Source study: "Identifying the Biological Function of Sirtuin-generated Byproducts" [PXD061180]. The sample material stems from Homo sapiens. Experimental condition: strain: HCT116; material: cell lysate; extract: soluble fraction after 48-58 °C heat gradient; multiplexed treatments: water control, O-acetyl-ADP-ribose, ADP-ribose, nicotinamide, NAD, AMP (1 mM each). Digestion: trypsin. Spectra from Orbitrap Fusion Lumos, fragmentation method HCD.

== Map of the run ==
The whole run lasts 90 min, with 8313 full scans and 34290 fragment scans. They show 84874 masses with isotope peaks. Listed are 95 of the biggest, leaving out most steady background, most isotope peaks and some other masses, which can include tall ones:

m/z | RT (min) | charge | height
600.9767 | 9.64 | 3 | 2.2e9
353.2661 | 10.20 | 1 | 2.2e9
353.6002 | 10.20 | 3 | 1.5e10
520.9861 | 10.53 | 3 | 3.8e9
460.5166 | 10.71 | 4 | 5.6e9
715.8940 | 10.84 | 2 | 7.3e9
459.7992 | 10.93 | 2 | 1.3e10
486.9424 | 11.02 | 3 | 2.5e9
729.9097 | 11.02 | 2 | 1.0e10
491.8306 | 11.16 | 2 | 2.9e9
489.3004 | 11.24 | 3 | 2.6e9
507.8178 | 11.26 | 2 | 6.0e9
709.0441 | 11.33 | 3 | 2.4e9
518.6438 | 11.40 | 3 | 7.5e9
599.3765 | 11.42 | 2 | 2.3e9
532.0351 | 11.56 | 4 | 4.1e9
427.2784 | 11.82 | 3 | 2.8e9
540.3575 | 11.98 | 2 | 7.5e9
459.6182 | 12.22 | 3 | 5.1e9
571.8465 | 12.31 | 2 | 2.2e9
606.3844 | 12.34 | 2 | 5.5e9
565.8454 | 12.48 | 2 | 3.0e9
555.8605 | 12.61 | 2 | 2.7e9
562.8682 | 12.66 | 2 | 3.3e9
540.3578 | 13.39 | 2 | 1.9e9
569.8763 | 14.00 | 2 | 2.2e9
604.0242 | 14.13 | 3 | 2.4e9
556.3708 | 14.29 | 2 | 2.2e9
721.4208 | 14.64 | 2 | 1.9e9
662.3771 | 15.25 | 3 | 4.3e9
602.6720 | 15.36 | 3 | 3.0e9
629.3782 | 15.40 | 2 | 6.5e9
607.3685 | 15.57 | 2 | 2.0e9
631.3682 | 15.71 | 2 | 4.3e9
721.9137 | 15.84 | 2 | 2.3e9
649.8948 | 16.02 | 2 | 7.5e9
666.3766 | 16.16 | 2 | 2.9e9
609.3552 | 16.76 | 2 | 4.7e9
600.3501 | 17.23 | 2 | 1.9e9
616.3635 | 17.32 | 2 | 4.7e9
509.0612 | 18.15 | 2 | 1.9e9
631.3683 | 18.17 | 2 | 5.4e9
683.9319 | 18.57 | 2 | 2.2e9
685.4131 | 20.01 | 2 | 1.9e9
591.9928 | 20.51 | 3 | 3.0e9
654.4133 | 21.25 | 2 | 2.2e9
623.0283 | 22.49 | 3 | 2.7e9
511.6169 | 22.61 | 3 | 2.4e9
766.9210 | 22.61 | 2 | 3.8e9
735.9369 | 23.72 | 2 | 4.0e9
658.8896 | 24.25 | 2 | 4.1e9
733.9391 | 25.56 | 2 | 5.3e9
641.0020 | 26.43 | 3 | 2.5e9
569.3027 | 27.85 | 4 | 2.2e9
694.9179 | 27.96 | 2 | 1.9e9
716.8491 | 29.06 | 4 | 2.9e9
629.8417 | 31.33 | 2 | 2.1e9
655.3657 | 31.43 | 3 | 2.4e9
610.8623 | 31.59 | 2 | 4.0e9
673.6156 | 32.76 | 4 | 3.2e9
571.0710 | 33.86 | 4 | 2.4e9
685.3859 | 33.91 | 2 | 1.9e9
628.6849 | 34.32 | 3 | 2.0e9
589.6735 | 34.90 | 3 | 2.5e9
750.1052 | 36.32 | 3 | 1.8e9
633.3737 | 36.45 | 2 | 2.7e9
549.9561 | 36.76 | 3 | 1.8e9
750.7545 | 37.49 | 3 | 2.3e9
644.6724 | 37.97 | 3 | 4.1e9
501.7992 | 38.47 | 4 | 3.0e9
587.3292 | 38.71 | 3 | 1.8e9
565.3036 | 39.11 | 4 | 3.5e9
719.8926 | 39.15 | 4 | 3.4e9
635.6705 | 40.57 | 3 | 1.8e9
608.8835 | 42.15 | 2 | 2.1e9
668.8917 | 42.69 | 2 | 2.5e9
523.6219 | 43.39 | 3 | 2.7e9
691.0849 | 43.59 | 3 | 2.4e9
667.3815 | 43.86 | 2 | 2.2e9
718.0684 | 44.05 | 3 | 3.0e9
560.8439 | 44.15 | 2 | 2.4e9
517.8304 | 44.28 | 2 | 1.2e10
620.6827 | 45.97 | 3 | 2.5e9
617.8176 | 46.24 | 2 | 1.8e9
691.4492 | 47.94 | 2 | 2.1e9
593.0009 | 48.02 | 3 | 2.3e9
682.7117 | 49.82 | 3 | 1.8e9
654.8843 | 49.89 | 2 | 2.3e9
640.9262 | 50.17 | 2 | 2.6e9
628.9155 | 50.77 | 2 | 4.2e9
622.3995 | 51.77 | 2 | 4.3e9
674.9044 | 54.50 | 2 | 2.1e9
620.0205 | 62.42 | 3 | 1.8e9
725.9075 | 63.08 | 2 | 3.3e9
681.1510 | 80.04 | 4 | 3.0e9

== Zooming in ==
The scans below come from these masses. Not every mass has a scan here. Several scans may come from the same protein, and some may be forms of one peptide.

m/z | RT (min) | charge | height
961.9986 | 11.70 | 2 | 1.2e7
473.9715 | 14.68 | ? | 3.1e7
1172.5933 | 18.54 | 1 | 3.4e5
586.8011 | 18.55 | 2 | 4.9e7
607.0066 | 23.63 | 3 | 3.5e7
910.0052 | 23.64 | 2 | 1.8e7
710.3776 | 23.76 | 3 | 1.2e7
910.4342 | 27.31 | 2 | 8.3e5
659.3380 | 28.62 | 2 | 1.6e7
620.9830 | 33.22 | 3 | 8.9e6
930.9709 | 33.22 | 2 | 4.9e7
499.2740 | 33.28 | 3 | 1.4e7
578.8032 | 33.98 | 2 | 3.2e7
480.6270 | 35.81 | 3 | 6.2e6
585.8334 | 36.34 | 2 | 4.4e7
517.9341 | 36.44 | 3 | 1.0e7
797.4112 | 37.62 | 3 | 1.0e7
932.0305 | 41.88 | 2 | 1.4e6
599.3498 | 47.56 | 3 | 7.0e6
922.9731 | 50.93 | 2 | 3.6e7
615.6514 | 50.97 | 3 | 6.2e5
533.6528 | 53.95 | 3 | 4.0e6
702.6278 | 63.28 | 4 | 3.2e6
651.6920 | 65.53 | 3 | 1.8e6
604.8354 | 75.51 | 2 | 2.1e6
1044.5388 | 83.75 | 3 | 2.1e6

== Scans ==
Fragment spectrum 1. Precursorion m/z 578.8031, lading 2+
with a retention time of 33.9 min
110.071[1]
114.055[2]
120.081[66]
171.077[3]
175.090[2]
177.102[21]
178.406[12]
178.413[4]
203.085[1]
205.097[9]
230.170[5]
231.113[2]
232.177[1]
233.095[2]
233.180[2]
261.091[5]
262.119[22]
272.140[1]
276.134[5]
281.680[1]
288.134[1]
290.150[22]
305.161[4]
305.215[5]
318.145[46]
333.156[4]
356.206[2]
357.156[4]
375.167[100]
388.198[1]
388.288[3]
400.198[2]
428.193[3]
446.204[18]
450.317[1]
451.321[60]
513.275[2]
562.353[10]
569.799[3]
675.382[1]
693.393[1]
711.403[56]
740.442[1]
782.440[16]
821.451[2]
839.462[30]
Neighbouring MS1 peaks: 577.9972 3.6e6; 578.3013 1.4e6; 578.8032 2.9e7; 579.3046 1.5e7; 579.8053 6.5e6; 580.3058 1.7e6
Best hit: [+42.0106]-AGFGAMEK[+304.2071] (confidence 0.99)
Peaks accounted for: b1 = 114.055; immonium F = 120.081; b2 = 171.077; internal AM-CO = 175.090; internal GF-CO = 177.102; internal AM = 203.085; internal GF = 205.097; internal ME-CO = 233.095; internal ME = 261.091; internal GFG = 262.119; internal FGA = 276.134; a3 = 290.150; tag ion = 305.215; b3 = 318.145; internal GFGA = 333.156; b4-H2O = 357.156; b4 = 375.167; b5-H2O = 428.193; b5 = 446.204; y1 = 451.321; y7-H2O 2+ = 513.275; y2-H2O = 562.353; parent-H2O 2+ = 569.799; y3-H2O = 693.393; y3 = 711.403; y4 = 782.440; y5-H2O = 821.451; y5 = 839.462

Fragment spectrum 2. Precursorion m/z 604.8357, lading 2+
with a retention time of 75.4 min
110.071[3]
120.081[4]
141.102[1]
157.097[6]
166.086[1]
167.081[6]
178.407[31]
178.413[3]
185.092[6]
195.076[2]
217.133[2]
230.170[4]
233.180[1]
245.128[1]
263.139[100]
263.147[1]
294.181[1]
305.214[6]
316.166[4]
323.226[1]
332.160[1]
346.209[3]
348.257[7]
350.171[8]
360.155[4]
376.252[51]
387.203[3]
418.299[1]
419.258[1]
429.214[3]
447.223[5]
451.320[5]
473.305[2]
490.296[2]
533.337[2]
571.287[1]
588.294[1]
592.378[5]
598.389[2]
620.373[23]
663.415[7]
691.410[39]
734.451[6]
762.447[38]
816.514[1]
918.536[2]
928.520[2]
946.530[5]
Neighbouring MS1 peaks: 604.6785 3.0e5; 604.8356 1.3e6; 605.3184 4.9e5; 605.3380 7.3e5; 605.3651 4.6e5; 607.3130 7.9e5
Best hit: [+304.2071]-APFAAPSPF (confidence 0.99)
Peaks accounted for: immonium F = 120.081; internal PS-CO = 157.097; y1 = 166.086; internal PS-H2O = 167.081; internal PS = 185.092; y2-H2O = 245.128; y2 = 263.139; tag ion = 305.214; internal PFA = 316.166; y3-H2O = 332.160; a1 = 348.257; y3 = 350.171; b1 = 376.252; internal PFAA = 387.203; y4-H2O = 429.214; y4 = 447.223; b2 = 473.305; y6-H2O = 571.287; a3 = 592.378; b3 = 620.373; a4 = 663.415; b4 = 691.410; a5 = 734.451; b5 = 762.447; a7 = 918.536; b7-H2O = 928.520; b7 = 946.530

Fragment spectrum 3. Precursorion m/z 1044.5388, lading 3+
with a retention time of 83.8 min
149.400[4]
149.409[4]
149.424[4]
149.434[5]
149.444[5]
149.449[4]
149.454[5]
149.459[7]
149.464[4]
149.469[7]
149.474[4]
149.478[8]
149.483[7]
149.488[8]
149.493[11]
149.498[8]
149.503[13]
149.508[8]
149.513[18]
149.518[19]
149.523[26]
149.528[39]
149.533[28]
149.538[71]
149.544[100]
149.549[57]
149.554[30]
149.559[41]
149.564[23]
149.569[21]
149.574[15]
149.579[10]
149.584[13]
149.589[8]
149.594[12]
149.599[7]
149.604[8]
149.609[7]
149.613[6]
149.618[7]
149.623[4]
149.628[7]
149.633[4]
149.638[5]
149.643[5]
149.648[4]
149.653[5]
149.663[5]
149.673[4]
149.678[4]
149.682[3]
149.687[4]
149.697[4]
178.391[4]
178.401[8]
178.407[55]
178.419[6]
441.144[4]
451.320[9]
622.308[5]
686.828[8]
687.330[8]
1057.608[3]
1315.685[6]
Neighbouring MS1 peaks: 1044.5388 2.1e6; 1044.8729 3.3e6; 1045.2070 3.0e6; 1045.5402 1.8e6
Best hit: [+304.2071]-HAC[+57.0215]VEVQDEIAFIPNDVYFEK[+304.2071] (confidence 0.60)
Peaks accounted for: y1 = 451.320; b8 2+ = 622.308; b9 2+ = 686.828; b9 2+ 13C = 687.330; y8 = 1315.685

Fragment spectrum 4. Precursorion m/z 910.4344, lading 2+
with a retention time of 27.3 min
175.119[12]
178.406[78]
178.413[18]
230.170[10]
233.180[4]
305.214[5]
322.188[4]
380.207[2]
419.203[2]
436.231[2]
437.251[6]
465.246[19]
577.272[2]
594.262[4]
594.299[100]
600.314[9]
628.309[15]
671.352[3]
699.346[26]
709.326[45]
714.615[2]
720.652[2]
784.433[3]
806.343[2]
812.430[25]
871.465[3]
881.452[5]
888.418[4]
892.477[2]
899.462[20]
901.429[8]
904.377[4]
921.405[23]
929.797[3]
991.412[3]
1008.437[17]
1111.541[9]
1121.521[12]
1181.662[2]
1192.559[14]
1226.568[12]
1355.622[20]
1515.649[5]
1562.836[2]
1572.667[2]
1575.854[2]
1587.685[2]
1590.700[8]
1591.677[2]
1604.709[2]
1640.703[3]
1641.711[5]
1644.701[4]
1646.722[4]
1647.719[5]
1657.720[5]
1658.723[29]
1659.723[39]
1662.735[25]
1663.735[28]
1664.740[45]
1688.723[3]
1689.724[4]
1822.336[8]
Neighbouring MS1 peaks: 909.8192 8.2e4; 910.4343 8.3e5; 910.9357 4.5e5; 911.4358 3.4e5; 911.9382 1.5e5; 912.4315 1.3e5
Best hit: [+304.2071]-C[+57.0215]YALSPDDGTNFR (confidence 0.99)
Peaks accounted for: y1 = 175.119; tag ion = 305.214; y2 = 322.188; y3-NH3 = 419.203; y3 = 436.231; a1 = 437.251; b1 = 465.246; y5-NH3 = 577.272; y5 = 594.299; a2 = 600.314; b2 = 628.309; a3 = 671.352; b3 = 699.346; y6 = 709.326; a4 = 784.433; y7-H2O = 806.343; b4 = 812.430; a5 = 871.465; b5-H2O = 881.452; b5 = 899.462; parent-H2O 2+ = 901.429; y8-NH3 = 904.377; y8 = 921.405; y9-NH3 = 991.412; y9 = 1008.437; b7 = 1111.541; y10 = 1121.521; y11 = 1192.559; b8 = 1226.568; y12 = 1355.622

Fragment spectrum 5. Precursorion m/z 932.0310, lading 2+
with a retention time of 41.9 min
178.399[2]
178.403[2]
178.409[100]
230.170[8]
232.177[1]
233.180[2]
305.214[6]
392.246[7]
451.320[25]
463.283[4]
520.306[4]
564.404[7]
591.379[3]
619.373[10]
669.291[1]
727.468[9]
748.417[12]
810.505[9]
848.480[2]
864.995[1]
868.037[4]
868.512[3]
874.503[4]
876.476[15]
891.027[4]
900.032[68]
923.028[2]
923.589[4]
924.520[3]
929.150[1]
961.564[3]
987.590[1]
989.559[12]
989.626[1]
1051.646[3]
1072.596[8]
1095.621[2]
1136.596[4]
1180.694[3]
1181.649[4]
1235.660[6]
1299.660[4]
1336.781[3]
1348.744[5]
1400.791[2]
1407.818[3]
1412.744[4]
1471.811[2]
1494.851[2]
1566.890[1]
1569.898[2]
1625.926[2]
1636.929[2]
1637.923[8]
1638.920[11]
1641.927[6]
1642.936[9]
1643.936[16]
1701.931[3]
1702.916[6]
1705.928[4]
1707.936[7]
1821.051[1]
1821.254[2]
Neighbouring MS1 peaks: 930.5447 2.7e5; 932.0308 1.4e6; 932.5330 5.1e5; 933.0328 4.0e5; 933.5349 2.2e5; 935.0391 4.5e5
Best hit: [+304.2071]-SAGVEQLM[+15.9949]YIK[+304.2071] (confidence 0.99)
Peaks accounted for: tag ion = 305.214; b1 = 392.246; y1 = 451.320; b2 = 463.283; b3 = 520.306; y2 = 564.404; a4 = 591.379; b4 = 619.373; y3 = 727.468; b5 = 748.417; y4-CH4SO = 810.505; a6 = 848.480; y4 = 874.503; b6 = 876.476; parent-CH4SO 2+ = 900.032; parent-H2O 2+ = 923.028; y5-CH4SO = 923.589; a7 = 961.564; y5 = 987.590; b7 = 989.559; y6-CH4SO = 1051.646; b8-CH4SO = 1072.596; b8 = 1136.596; y7-CH4SO = 1180.694; b9-CH4SO = 1235.660; b9 = 1299.660; y9-CH4SO = 1336.781; b10-CH4SO = 1348.744; y9 = 1400.791; y10-CH4SO = 1407.818; b10 = 1412.744; y10 = 1471.811

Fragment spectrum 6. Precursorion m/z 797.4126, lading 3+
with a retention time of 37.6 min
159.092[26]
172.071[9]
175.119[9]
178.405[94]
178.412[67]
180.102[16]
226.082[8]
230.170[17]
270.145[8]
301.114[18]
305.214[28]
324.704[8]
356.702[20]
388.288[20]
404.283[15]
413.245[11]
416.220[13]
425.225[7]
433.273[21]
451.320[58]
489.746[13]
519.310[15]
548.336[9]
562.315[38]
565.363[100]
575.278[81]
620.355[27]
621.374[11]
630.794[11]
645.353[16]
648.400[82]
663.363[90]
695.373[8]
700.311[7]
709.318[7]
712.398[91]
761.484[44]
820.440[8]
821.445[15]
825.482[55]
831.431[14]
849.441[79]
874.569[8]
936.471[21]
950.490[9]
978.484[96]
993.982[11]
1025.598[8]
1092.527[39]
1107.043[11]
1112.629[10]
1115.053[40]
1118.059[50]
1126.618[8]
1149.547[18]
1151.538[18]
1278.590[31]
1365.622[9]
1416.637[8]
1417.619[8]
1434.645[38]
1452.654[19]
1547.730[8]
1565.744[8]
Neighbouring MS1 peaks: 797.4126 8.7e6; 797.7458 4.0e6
Best hit: [+304.2071]-QETWENGESSLIM[+15.9949]NK[+304.2071] (confidence 0.99)
Peaks accounted for: immonium W = 159.092; internal NG = 172.071; internal ENG = 301.114; tag ion = 305.214; y3-CH4SO 2+ = 324.704; y3 2+ = 356.702; y4 2+ = 413.245; b1 = 433.273; y1 = 451.320; y2-NH3 = 548.336; b2 = 562.315; y2 = 565.363; b3-H2O = 645.353; y3-CH4SO = 648.400; b3 = 663.363; y3-NH3 = 695.373; y3 = 712.398; y4-CH4SO = 761.484; a4 = 821.445; y4 = 825.482; b4-H2O = 831.431; b4 = 849.441; y5-CH4SO = 874.569; a5 = 950.490; b5 = 978.484; y6 = 1025.598; b6 = 1092.527; y7 = 1112.629; b7 = 1149.547; b8 = 1278.590; b9 = 1365.622; b10-H2O = 1434.645; b10 = 1452.654; b11-H2O = 1547.730; b11 = 1565.744

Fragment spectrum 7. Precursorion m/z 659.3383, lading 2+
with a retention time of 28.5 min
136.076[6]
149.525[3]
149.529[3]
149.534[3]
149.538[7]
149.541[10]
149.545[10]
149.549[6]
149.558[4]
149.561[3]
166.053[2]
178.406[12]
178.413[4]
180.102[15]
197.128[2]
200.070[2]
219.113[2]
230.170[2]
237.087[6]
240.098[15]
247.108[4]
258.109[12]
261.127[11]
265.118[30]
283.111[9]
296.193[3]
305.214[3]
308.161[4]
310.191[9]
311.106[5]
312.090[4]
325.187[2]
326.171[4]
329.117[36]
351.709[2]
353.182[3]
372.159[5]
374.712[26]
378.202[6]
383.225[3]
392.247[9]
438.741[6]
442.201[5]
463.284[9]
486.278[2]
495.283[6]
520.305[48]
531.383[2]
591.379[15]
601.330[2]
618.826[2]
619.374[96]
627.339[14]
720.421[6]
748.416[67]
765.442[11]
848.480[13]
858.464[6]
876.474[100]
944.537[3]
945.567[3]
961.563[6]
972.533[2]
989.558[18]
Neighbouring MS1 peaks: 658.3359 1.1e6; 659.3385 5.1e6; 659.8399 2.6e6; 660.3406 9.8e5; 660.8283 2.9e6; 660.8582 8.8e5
Against scan 5, the neutral mass is about 545.39 Da lighter. Shared peaks include scan 5's b1, b2, b3, b4, b5, b6 and b7. Shifted by that mass: scan 5's y4 to 329.117 (y2 here), y5 to 442.201 (y3 here).
Best hit: [+304.2071]-SAGVEQLM[+15.9949]Y (confidence 0.99)
Peaks accounted for: immonium Y = 136.076; internal EQ-H2O = 240.098; internal EQ = 258.109; internal LM[+15.9949] = 261.127; y2-CH4SO = 265.118; tag ion = 305.214; y2-H2O = 311.106; y2 = 329.117; y3-CH4SO = 378.202; b1 = 392.247; y3 = 442.201; b2 = 463.284; b3 = 520.305; a4 = 591.379; b4 = 619.374; parent-CH4SO 2+ = 627.339; a5 = 720.421; b5 = 748.416; a6 = 848.480; b6-H2O = 858.464; b6 = 876.474; a7 = 961.563; b7-NH3 = 972.533; b7 = 989.558

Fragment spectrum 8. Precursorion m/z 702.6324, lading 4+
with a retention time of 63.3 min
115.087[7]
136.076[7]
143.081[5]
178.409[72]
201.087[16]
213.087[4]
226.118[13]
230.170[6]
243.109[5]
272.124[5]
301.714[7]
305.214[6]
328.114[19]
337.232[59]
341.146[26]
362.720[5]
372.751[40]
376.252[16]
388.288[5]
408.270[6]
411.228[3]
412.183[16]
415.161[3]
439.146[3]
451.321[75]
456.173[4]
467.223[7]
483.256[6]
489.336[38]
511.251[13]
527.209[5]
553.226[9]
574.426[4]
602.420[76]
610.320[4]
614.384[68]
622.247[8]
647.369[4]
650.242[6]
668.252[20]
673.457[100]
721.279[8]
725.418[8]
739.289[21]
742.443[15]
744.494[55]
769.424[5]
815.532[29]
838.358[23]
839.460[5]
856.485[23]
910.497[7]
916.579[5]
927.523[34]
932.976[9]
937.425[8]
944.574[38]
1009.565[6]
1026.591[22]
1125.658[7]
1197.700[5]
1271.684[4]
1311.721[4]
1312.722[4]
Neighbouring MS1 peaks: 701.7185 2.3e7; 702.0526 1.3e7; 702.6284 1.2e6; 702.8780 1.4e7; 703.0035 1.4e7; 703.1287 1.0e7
Best hit: [+304.2071]-ALLAAAEPDDPQDAVVANQYK[+304.2071] (confidence 0.99)
Peaks accounted for: internal AA-CO = 115.087; immonium Y = 136.076; internal AA = 143.081; internal AE = 201.087; internal PD = 213.087; internal PQ = 226.118; internal NQ = 243.109; internal AAE = 272.124; tag ion = 305.214; internal PDD = 328.114; internal DPQ = 341.146; b1 = 376.252; internal PQDA = 412.183; y1 = 451.321; internal DDPQ = 456.173; b2 = 489.336; internal PQDAV = 511.251; internal PDDPQ = 553.226; a3 = 574.426; b3 = 602.420; internal PQDAVV = 610.320; y2 = 614.384; internal PDDPQD = 668.252; b4 = 673.457; y3-NH3 = 725.418; y3 = 742.443; b5 = 744.494; b6 = 815.532; y4-NH3 = 839.460; y4 = 856.485; y5-NH3 = 910.497; a7 = 916.579; y5 = 927.523; b7 = 944.574; y6-NH3 = 1009.565; y6 = 1026.591; y7 = 1125.658; b10 = 1271.684; y9 = 1311.721; y9 13C = 1312.722

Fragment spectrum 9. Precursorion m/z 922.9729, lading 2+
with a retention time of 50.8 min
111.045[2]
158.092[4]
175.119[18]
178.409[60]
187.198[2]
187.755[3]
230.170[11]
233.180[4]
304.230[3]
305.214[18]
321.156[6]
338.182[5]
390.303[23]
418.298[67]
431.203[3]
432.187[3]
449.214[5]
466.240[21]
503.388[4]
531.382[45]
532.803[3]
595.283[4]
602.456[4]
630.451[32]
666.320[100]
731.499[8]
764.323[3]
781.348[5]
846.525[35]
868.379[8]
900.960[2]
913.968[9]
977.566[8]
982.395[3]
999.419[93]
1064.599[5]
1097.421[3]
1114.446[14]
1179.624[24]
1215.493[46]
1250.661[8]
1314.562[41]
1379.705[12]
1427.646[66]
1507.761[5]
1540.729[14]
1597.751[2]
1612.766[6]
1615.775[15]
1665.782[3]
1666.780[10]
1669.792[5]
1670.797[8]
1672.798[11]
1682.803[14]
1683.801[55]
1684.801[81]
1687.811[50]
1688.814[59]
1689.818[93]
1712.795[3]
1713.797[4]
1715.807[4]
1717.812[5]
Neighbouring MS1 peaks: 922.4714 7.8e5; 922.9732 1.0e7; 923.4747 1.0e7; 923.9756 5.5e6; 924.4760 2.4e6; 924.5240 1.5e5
Best hit: [+304.2071]-LLVTDMSDAEQYR (confidence 0.99)
Peaks accounted for: y1-NH3 = 158.092; y1 = 175.119; tag ion = 305.214; y2-NH3 = 321.156; y2 = 338.182; a1 = 390.303; b1 = 418.298; y3-NH3 = 449.214; y3 = 466.240; a2 = 503.388; b2 = 531.382; y4 = 595.283; a3 = 602.456; b3 = 630.451; y5 = 666.320; b4 = 731.499; y6-NH3 = 764.323; y6 = 781.348; b5 = 846.525; y7 = 868.379; parent-H2O 2+ = 913.968; b6 = 977.566; y8-NH3 = 982.395; y8 = 999.419; b7 = 1064.599; y9-NH3 = 1097.421; y9 = 1114.446; b8 = 1179.624; y10 = 1215.493; b9 = 1250.661; y11 = 1314.562; b10 = 1379.705; y12 = 1427.646; b11 = 1507.761

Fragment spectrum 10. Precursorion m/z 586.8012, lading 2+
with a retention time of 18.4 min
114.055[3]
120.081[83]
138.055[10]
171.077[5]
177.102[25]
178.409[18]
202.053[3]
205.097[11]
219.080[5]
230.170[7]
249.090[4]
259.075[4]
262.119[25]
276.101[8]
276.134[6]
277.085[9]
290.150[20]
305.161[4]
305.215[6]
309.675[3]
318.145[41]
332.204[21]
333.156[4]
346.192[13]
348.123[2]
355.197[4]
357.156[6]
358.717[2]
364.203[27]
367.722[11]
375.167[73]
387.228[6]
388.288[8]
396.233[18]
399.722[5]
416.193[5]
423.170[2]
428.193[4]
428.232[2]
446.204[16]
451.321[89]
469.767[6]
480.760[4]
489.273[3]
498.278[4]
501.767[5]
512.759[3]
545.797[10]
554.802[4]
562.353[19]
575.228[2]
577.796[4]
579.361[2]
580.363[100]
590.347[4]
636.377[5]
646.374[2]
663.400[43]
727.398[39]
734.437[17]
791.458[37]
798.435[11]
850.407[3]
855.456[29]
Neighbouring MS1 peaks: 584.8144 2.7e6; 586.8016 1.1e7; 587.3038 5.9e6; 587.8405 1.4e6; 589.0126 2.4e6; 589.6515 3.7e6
Against scan 1, this peptide measures about 16.00 Da heavier. The peaks in common include that scan's b1, b2, b3, b4, b5 and y1. Shifted by that mass: scan 1's y3 to 727.398, y4 to 798.435, y5 to 855.456.
Best hit: [+42.0106]-AGFGAM[+15.9949]EK[+304.2071] (confidence 0.99)
Peaks accounted for: b1 = 114.055; immonium F = 120.081; b2 = 171.077; internal GF-CO = 177.102; internal GF = 205.097; internal AM[+15.9949] = 219.080; internal M[+15.9949]E-CO = 249.090; internal M[+15.9949]E-H2O = 259.075; internal GFG = 262.119; internal GAM[+15.9949] = 276.101; internal FGA = 276.134; internal M[+15.9949]E = 277.085; a3 = 290.150; tag ion = 305.215; b3 = 318.145; internal GFGA = 333.156; internal AM[+15.9949]E = 348.123; b4-H2O = 357.156; y4-CH4SO 2+ = 367.722; b4 = 375.167; y5-CH4SO 2+ = 396.233; y4 2+ = 399.722; internal FGAM[+15.9949] = 423.170; b5-H2O = 428.193; y5 2+ = 428.232; b5 = 446.204; y1 = 451.321; y6-CH4SO 2+ = 469.767; y6 2+ = 501.767; parent-CH4SO 2+ = 554.802; y2-H2O = 562.353; b6-H2O = 575.228; parent-H2O 2+ = 577.796; y2 = 580.363; y3-CH4SO = 663.400; y3 = 727.398; y4-CH4SO = 734.437; y5-CH4SO = 791.458; y4 = 798.435; y5 = 855.456

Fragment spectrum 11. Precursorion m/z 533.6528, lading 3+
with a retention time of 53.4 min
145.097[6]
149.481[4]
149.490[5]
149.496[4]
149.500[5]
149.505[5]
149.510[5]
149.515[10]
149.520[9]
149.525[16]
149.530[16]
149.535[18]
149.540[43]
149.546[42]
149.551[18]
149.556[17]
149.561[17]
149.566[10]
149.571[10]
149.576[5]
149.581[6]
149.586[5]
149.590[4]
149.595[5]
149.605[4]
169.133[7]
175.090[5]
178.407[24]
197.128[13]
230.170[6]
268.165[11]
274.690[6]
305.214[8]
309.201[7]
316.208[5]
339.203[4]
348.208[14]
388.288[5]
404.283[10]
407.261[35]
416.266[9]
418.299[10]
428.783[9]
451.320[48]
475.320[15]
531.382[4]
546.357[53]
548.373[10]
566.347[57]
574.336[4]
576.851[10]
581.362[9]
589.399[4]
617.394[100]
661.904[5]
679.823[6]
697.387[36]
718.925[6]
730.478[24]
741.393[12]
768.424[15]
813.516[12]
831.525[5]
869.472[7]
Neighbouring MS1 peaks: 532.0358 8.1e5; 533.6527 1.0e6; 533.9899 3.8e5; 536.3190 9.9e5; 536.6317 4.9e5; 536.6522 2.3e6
Best hit: [+304.2071]-VAAALTAMDK[+304.2071] (confidence 0.99)
Peaks accounted for: tag ion = 305.214; b1 = 404.283; y1 = 451.320; b2 = 475.320; b3 = 546.357; y2 = 566.347; a4 = 589.399; b4 = 617.394; y3 = 697.387; b5 = 730.478; y4 = 768.424; b6-H2O = 813.516; b6 = 831.525; y5 = 869.472

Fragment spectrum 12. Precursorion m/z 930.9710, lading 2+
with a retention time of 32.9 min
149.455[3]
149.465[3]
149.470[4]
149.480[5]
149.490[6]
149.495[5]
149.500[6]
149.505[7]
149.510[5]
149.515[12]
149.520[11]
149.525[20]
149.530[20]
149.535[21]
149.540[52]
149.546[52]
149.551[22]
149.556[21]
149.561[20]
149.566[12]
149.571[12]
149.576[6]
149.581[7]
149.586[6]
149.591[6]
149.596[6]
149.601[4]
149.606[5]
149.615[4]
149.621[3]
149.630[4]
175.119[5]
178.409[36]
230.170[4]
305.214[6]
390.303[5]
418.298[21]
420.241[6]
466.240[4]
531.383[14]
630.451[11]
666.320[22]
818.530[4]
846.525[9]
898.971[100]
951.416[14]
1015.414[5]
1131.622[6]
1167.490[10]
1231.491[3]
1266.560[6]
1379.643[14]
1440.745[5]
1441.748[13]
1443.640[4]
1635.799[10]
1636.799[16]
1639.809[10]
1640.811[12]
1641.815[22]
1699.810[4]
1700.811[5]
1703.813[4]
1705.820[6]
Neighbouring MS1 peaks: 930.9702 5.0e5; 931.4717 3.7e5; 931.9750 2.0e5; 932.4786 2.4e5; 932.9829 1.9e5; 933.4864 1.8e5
Compared with scan 9, this peptide measures about 16.00 Da heavier. Shared peaks include that scan's b1, b2, b3, b5, y1, y3 and y5. Moved by the same mass: scan 9's y8 to 1015.414, y10 to 1231.491, y12 to 1443.640.
Best hit: [+304.2071]-LLVTDM[+15.9949]SDAEQYR (confidence 0.90)
Peaks accounted for: y1 = 175.119; tag ion = 305.214; a1 = 390.303; b1 = 418.298; y3 = 466.240; b2 = 531.383; b3 = 630.451; y5 = 666.320; a5 = 818.530; b5 = 846.525; parent-CH4SO 2+ = 898.971; y8-CH4SO = 951.416; y8 = 1015.414; b8-CH4SO = 1131.622; y10-CH4SO = 1167.490; y10 = 1231.491; y11-CH4SO = 1266.560; y12-CH4SO = 1379.643; y12 = 1443.640

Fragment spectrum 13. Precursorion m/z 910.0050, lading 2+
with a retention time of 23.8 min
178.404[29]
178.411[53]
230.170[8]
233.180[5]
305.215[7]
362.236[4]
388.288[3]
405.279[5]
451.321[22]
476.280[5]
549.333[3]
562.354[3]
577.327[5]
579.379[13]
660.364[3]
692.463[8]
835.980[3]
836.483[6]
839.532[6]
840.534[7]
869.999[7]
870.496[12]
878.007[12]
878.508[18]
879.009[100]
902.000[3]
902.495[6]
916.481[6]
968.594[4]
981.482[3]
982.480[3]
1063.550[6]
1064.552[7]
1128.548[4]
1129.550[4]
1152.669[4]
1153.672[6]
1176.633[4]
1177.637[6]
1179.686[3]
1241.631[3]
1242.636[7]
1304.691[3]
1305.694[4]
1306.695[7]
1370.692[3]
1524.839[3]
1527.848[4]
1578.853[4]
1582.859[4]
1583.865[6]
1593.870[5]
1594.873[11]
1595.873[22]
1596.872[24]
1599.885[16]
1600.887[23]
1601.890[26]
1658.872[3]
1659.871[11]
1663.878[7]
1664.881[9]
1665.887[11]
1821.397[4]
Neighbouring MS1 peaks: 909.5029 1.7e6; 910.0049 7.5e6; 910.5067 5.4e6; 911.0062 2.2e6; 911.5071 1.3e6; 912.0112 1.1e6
Best hit: [+304.2071]-GNTM[+15.9949]QQFLQK[+304.2071] (confidence 0.90)
Peaks accounted for: tag ion = 305.215; b1 = 362.236; y1 = 451.321; b2 = 476.280; a3 = 549.333; y2-NH3 = 562.354; b3 = 577.327; y2 = 579.379; b4-CH4SO = 660.364; y3 = 692.463; y4 = 839.532; parent-CH4SO 2+ = 878.007; parent-CH4SO 2+ 13C = 878.508; b6-CH4SO = 916.481; b7-CH4SO = 1063.550; b7-CH4SO 13C = 1064.552; b8-CH4SO = 1176.633; b9-CH4SO = 1304.691; b9-CH4SO 13C = 1305.694

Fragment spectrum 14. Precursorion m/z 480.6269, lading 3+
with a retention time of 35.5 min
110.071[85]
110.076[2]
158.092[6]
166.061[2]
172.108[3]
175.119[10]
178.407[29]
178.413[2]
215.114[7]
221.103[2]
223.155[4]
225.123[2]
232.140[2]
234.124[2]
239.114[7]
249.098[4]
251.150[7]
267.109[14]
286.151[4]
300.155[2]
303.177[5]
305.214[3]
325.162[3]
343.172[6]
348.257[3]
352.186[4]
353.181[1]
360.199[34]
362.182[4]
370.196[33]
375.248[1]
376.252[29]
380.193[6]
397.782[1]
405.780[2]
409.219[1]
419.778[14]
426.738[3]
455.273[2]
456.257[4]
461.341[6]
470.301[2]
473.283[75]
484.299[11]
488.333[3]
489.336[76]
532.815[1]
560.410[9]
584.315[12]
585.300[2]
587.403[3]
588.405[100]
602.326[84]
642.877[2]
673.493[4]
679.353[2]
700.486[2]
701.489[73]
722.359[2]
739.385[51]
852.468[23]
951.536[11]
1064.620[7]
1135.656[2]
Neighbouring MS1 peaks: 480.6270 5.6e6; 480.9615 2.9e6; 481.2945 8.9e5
Best hit: [+304.2071]-ALVLHELGAGR (confidence 0.99)
Peaks accounted for: immonium H = 110.071; y1-NH3 = 158.092; y1 = 175.119; y2-NH3 = 215.114; internal LH-CO = 223.155; y2 = 232.140; internal HE-CO = 239.114; internal HE-H2O = 249.098; internal LH = 251.150; internal HE = 267.109; y3-NH3 = 286.151; internal ELG = 300.155; y3 = 303.177; tag ion = 305.214; y4-NH3 = 343.172; a1 = 348.257; y4 = 360.199; internal LHE-H2O = 362.182; y7 2+ = 370.196; b1 = 376.252; internal LHE = 380.193; b5 2+ = 419.778; y8 2+ = 426.738; y5-NH3 = 456.257; a2 = 461.341; y5 = 473.283; b6 2+ = 484.299; b2 = 489.336; y10 2+ = 532.815; a3 = 560.410; y6-H2O = 584.315; y6-NH3 = 585.300; b3 = 588.405; y6 = 602.326; a4 = 673.493; b4 = 701.489; y7-NH3 = 722.359; y7 = 739.385; y8 = 852.468; y9 = 951.536; y10 = 1064.620

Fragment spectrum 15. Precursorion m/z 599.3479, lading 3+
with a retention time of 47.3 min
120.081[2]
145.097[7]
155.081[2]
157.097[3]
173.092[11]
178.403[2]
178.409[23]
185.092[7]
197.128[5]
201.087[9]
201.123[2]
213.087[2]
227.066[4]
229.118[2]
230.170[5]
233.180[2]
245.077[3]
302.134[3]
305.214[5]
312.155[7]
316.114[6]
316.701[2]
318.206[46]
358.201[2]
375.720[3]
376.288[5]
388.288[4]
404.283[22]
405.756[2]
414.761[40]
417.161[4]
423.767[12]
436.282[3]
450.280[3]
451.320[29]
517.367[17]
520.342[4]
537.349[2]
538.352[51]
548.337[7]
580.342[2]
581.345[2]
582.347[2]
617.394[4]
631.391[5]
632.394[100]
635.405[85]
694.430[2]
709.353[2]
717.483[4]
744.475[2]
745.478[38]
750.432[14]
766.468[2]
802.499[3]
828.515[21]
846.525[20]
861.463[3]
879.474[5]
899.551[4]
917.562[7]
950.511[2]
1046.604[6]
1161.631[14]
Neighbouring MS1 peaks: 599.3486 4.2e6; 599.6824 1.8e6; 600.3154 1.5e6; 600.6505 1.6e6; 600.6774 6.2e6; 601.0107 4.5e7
Best hit: [+304.2071]-VLDITAEDPSK[+304.2071] (confidence 0.99)
Peaks accounted for: internal TA-CO = 145.097; internal TA-H2O = 155.081; internal PS-CO = 157.097; internal TA = 173.092; internal PS = 185.092; internal AE = 201.087; internal LD-CO = 201.123; internal DP = 213.087; internal ED-H2O = 227.066; internal LD = 229.118; internal ED = 245.077; internal TAE = 302.134; tag ion = 305.214; internal AED = 316.114; y3 2+ = 318.206; y4 2+ = 375.720; a1 = 376.288; b1 = 404.283; internal TAED = 417.161; y1 = 451.320; b2 = 517.367; y2-H2O = 520.342; y2 = 538.352; y3-H2O = 617.394; b3 = 632.394; y3 = 635.405; a4 = 717.483; b4 = 745.478; y4 = 750.432; b5-H2O = 828.515; b5 = 846.525; y5-H2O = 861.463; y5 = 879.474; b6-H2O = 899.551; b6 = 917.562; y6 = 950.511; b7 = 1046.604; b8 = 1161.631

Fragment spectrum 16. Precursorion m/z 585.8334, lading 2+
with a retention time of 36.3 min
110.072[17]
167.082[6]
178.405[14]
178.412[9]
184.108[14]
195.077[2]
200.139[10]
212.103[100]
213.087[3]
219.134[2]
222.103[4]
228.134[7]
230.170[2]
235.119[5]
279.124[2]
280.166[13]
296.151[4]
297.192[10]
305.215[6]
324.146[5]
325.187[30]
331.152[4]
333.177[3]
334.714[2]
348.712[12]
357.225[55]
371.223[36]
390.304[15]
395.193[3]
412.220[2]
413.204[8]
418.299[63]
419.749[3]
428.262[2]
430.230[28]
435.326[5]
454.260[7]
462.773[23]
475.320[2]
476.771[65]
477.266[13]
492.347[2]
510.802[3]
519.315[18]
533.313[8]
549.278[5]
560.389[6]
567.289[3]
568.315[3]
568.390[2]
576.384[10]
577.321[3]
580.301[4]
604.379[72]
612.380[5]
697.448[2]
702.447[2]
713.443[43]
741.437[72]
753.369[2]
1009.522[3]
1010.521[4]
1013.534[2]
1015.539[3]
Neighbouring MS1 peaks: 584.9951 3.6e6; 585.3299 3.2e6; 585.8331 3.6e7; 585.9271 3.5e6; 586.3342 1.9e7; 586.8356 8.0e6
Best hit: [+304.2071]-IWHPNIS (confidence 0.98)
Peaks accounted for: immonium H = 110.072; internal PN-CO = 184.108; internal NI-CO = 200.139; internal PN = 212.103; y2 = 219.134; internal NI = 228.134; internal HP = 235.119; internal WH-CO = 296.151; tag ion = 305.215; internal WH = 324.146; internal PNI = 325.187; y3 = 333.177; a1 = 390.304; y4-H2O = 412.220; y4-NH3 = 413.204; b1 = 418.299; b4 2+ = 419.749; y4 = 430.230; b5 2+ = 476.771; b6 2+ = 533.313; y5-H2O = 549.278; y5 = 567.289; a2 = 576.384; parent-NH3 2+ = 577.321; b2 = 604.379; a3 = 713.443; b3 = 741.437; y6 = 753.369

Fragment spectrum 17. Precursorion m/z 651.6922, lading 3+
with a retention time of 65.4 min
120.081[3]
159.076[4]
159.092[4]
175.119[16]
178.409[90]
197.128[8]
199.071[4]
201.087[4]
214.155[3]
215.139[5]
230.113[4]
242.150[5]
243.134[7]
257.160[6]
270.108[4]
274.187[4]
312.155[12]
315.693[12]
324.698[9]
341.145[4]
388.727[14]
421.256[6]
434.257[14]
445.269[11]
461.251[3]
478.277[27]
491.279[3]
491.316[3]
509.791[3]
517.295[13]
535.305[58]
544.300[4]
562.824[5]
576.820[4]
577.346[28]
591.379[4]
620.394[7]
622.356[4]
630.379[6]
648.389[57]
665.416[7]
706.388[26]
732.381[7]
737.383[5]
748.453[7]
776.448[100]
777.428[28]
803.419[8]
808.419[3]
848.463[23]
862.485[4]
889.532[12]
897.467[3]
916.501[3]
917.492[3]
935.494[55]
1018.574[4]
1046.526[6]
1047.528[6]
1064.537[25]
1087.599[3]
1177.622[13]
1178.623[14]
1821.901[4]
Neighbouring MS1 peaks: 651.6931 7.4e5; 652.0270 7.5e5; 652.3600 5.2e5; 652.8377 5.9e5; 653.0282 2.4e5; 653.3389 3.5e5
Best hit: [+304.2071]-ETLQLESAAEVGFVR (confidence 0.99)
Peaks accounted for: immonium F = 120.081; internal SA = 159.076; y1 = 175.119; internal TL-H2O = 197.128; internal AE = 201.087; internal LQ-CO = 214.155; internal TL = 215.139; internal SAA = 230.113; internal LQ = 242.150; internal LE = 243.134; y2-NH3 = 257.160; y2 = 274.187; y3 = 421.256; b1 = 434.257; y4-NH3 = 461.251; y4 = 478.277; b2-H2O = 517.295; b2 = 535.305; y5 = 577.346; a3 = 620.394; b3-H2O = 630.379; b3 = 648.389; y6 = 706.388; a4 = 748.453; b4 = 776.448; y7 = 777.428; y8 = 848.463; b5 = 889.532; y9-H2O = 917.492; y9 = 935.494; b6 = 1018.574; y10-H2O = 1046.526; y10-H2O 13C = 1047.528; y10 = 1064.537; b7-H2O = 1087.599; y11 = 1177.622; y11 13C = 1178.623

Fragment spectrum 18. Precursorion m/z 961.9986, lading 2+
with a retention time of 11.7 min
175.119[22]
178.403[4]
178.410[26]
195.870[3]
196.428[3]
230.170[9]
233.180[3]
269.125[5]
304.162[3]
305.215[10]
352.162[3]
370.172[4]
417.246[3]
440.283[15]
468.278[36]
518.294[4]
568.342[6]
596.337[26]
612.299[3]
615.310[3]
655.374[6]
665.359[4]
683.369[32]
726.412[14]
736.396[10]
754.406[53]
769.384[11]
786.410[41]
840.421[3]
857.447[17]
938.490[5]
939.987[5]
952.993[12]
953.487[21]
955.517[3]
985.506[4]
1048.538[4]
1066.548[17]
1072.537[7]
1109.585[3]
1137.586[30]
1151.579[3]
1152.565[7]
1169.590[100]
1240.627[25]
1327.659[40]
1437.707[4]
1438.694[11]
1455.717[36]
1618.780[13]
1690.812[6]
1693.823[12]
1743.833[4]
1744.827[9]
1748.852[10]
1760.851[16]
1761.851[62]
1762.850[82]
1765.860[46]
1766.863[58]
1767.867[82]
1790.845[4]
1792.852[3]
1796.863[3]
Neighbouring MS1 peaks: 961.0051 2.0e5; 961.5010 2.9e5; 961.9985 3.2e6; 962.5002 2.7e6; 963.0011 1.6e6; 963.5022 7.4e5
Best hit: [+304.2071]-YQSAPSQAPGNTIER (confidence 0.99)
Peaks accounted for: y1 = 175.119; internal PGN = 269.125; y2 = 304.162; tag ion = 305.215; internal PGNT = 370.172; y3 = 417.246; a1 = 440.283; b1 = 468.278; y4 = 518.294; a2 = 568.342; b2 = 596.337; y12-NH3 2+ = 612.299; y5-NH3 = 615.310; a3 = 655.374; b3-H2O = 665.359; b3 = 683.369; a4 = 726.412; b4-H2O = 736.396; b4 = 754.406; y7-NH3 = 769.384; y7 = 786.410; y8-NH3 = 840.421; y8 = 857.447; b6 = 938.490; parent-H2O 2+ = 952.993; parent-NH3 2+ = 953.487; y9 = 985.506; b7-H2O = 1048.538; b7 = 1066.548; y10 = 1072.537; a8 = 1109.585; b8 = 1137.586; y11-H2O = 1151.579; y11-NH3 = 1152.565; y11 = 1169.590; y12 = 1240.627; y13 = 1327.659; y14-H2O = 1437.707; y14-NH3 = 1438.694; y14 = 1455.717

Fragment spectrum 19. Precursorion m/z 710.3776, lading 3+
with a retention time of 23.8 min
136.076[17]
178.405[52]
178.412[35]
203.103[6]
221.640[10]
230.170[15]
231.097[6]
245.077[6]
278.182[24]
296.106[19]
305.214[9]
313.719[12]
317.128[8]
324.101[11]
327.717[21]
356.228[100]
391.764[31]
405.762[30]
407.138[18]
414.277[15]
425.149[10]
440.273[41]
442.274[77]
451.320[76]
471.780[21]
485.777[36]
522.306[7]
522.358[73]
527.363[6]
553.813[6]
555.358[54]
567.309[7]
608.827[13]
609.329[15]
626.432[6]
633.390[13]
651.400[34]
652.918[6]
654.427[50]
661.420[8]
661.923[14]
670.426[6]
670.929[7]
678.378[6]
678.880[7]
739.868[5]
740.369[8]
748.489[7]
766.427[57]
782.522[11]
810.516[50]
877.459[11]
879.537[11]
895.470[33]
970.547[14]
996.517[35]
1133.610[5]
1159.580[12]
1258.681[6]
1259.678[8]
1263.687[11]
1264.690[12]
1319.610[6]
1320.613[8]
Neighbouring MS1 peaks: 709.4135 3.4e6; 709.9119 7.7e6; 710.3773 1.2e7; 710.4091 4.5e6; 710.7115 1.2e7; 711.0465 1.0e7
Best hit: [+304.2071]-HLVGVC[+57.0215]YTEDEAK[+304.2071] (confidence 0.99)
Peaks accounted for: immonium Y = 136.076; internal TE-CO = 203.103; b1 2+ = 221.640; internal TE = 231.097; internal ED = 245.077; b2 2+ = 278.182; internal C[+57.0215]Y-CO = 296.106; tag ion = 305.214; internal GVC[+57.0215] = 317.128; internal C[+57.0215]Y = 324.101; b3 2+ = 327.717; b4 2+ = 356.228; b5 2+ = 405.762; internal C[+57.0215]YT-H2O = 407.138; a1 = 414.277; internal C[+57.0215]YT = 425.149; b1 = 442.274; y1 = 451.320; b6 2+ = 485.777; y2 = 522.358; a2 = 527.363; b2 = 555.358; b7 2+ = 567.309; b8-H2O 2+ = 608.827; b8-H2O 2+ 13C = 609.329; a3 = 626.432; y3-H2O = 633.390; y3 = 651.400; b3 = 654.427; b10 2+ = 739.868; b10 2+ 13C = 740.369; y4 = 766.427; a5 = 782.522; b5 = 810.516; y5-H2O = 877.459; y5 = 895.470; b6 = 970.547; y6 = 996.517; b7 = 1133.610; y7 = 1159.580; y8 = 1319.610; y8 13C = 1320.613

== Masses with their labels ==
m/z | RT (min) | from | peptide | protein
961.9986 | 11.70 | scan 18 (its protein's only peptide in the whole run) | [+304.2071]-YQSAPSQAPGNTIER | SPATS2 (rests on one peptide)
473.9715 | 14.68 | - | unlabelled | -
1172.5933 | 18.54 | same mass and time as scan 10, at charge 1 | [+42.0106]-AGFGAM[+15.9949]EK[+304.2071] | HAT1
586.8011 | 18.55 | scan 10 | [+42.0106]-AGFGAM[+15.9949]EK[+304.2071] | HAT1
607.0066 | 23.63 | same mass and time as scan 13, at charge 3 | [+304.2071]-GNTM[+15.9949]QQFLQK[+304.2071] | FAM50A
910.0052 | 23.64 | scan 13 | [+304.2071]-GNTM[+15.9949]QQFLQK[+304.2071] | FAM50A
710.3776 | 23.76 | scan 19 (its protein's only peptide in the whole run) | [+304.2071]-HLVGVC[+57.0215]YTEDEAK[+304.2071] | CYC1 (rests on one peptide)
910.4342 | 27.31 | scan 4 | [+304.2071]-C[+57.0215]YALSPDDGTNFR | OGT
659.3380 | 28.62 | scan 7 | [+304.2071]-SAGVEQLM[+15.9949]Y | FAM50A
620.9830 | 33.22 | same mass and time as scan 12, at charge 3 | [+304.2071]-LLVTDM[+15.9949]SDAEQYR | HAT1
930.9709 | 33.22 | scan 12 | [+304.2071]-LLVTDM[+15.9949]SDAEQYR | HAT1
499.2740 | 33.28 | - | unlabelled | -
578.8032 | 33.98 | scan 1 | [+42.0106]-AGFGAMEK[+304.2071] | HAT1
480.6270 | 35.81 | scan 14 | [+304.2071]-ALVLHELGAGR | TYMP
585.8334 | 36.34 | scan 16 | [+304.2071]-IWHPNIS | UBE2K (or a close relative)
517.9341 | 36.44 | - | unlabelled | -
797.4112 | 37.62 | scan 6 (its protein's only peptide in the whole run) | [+304.2071]-QETWENGESSLIM[+15.9949]NK[+304.2071] | ZBTB10 (rests on one peptide)
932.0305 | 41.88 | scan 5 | [+304.2071]-SAGVEQLM[+15.9949]YIK[+304.2071] | FAM50A
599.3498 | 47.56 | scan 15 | [+304.2071]-VLDITAEDPSK[+304.2071] | HAT1
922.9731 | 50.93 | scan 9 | [+304.2071]-LLVTDMSDAEQYR | HAT1
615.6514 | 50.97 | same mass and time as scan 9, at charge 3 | [+304.2071]-LLVTDMSDAEQYR | HAT1
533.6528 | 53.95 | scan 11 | [+304.2071]-VAAALTAMDK[+304.2071] | TYMP
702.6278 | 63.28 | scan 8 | [+304.2071]-ALLAAAEPDDPQDAVVANQYK[+304.2071] | UBE2K
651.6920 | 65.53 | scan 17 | [+304.2071]-ETLQLESAAEVGFVR | MSH2
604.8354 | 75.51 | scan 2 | [+304.2071]-APFAAPSPF | TYMP
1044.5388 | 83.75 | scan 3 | [+304.2071]-HAC[+57.0215]VEVQDEIAFIPNDVYFEK[+304.2071] (uncertain) | MSH2, if the peptide is right

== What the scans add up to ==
- Scans 1, 9, 10, 12 and 15: 3 peptides of Histone acetyltransferase type B catalytic subunit (HAT1, O14929). These scans cover residues 2-9, 270-280 and 337-349 of its 419 residues.
- Scans 2, 11 and 14: 3 peptides of Thymidine phosphorylase (TYMP, P19971). These scans cover residues 266-275, 398-408 and 465-473 of its 482 residues.
- Scans 5, 7 and 13: 3 peptides of Protein FAM50A (FAM50A, Q14320). These scans cover residues 220-229 and 243-253 of its 339 residues.
- Scans 8 and 16: 2 peptides of Ubiquitin-conjugating enzyme E2 K (UBE2K, P61086). These scans cover residues 79-85 and 115-135 of its 200 residues. 1 of the peptides could also come from a close relative.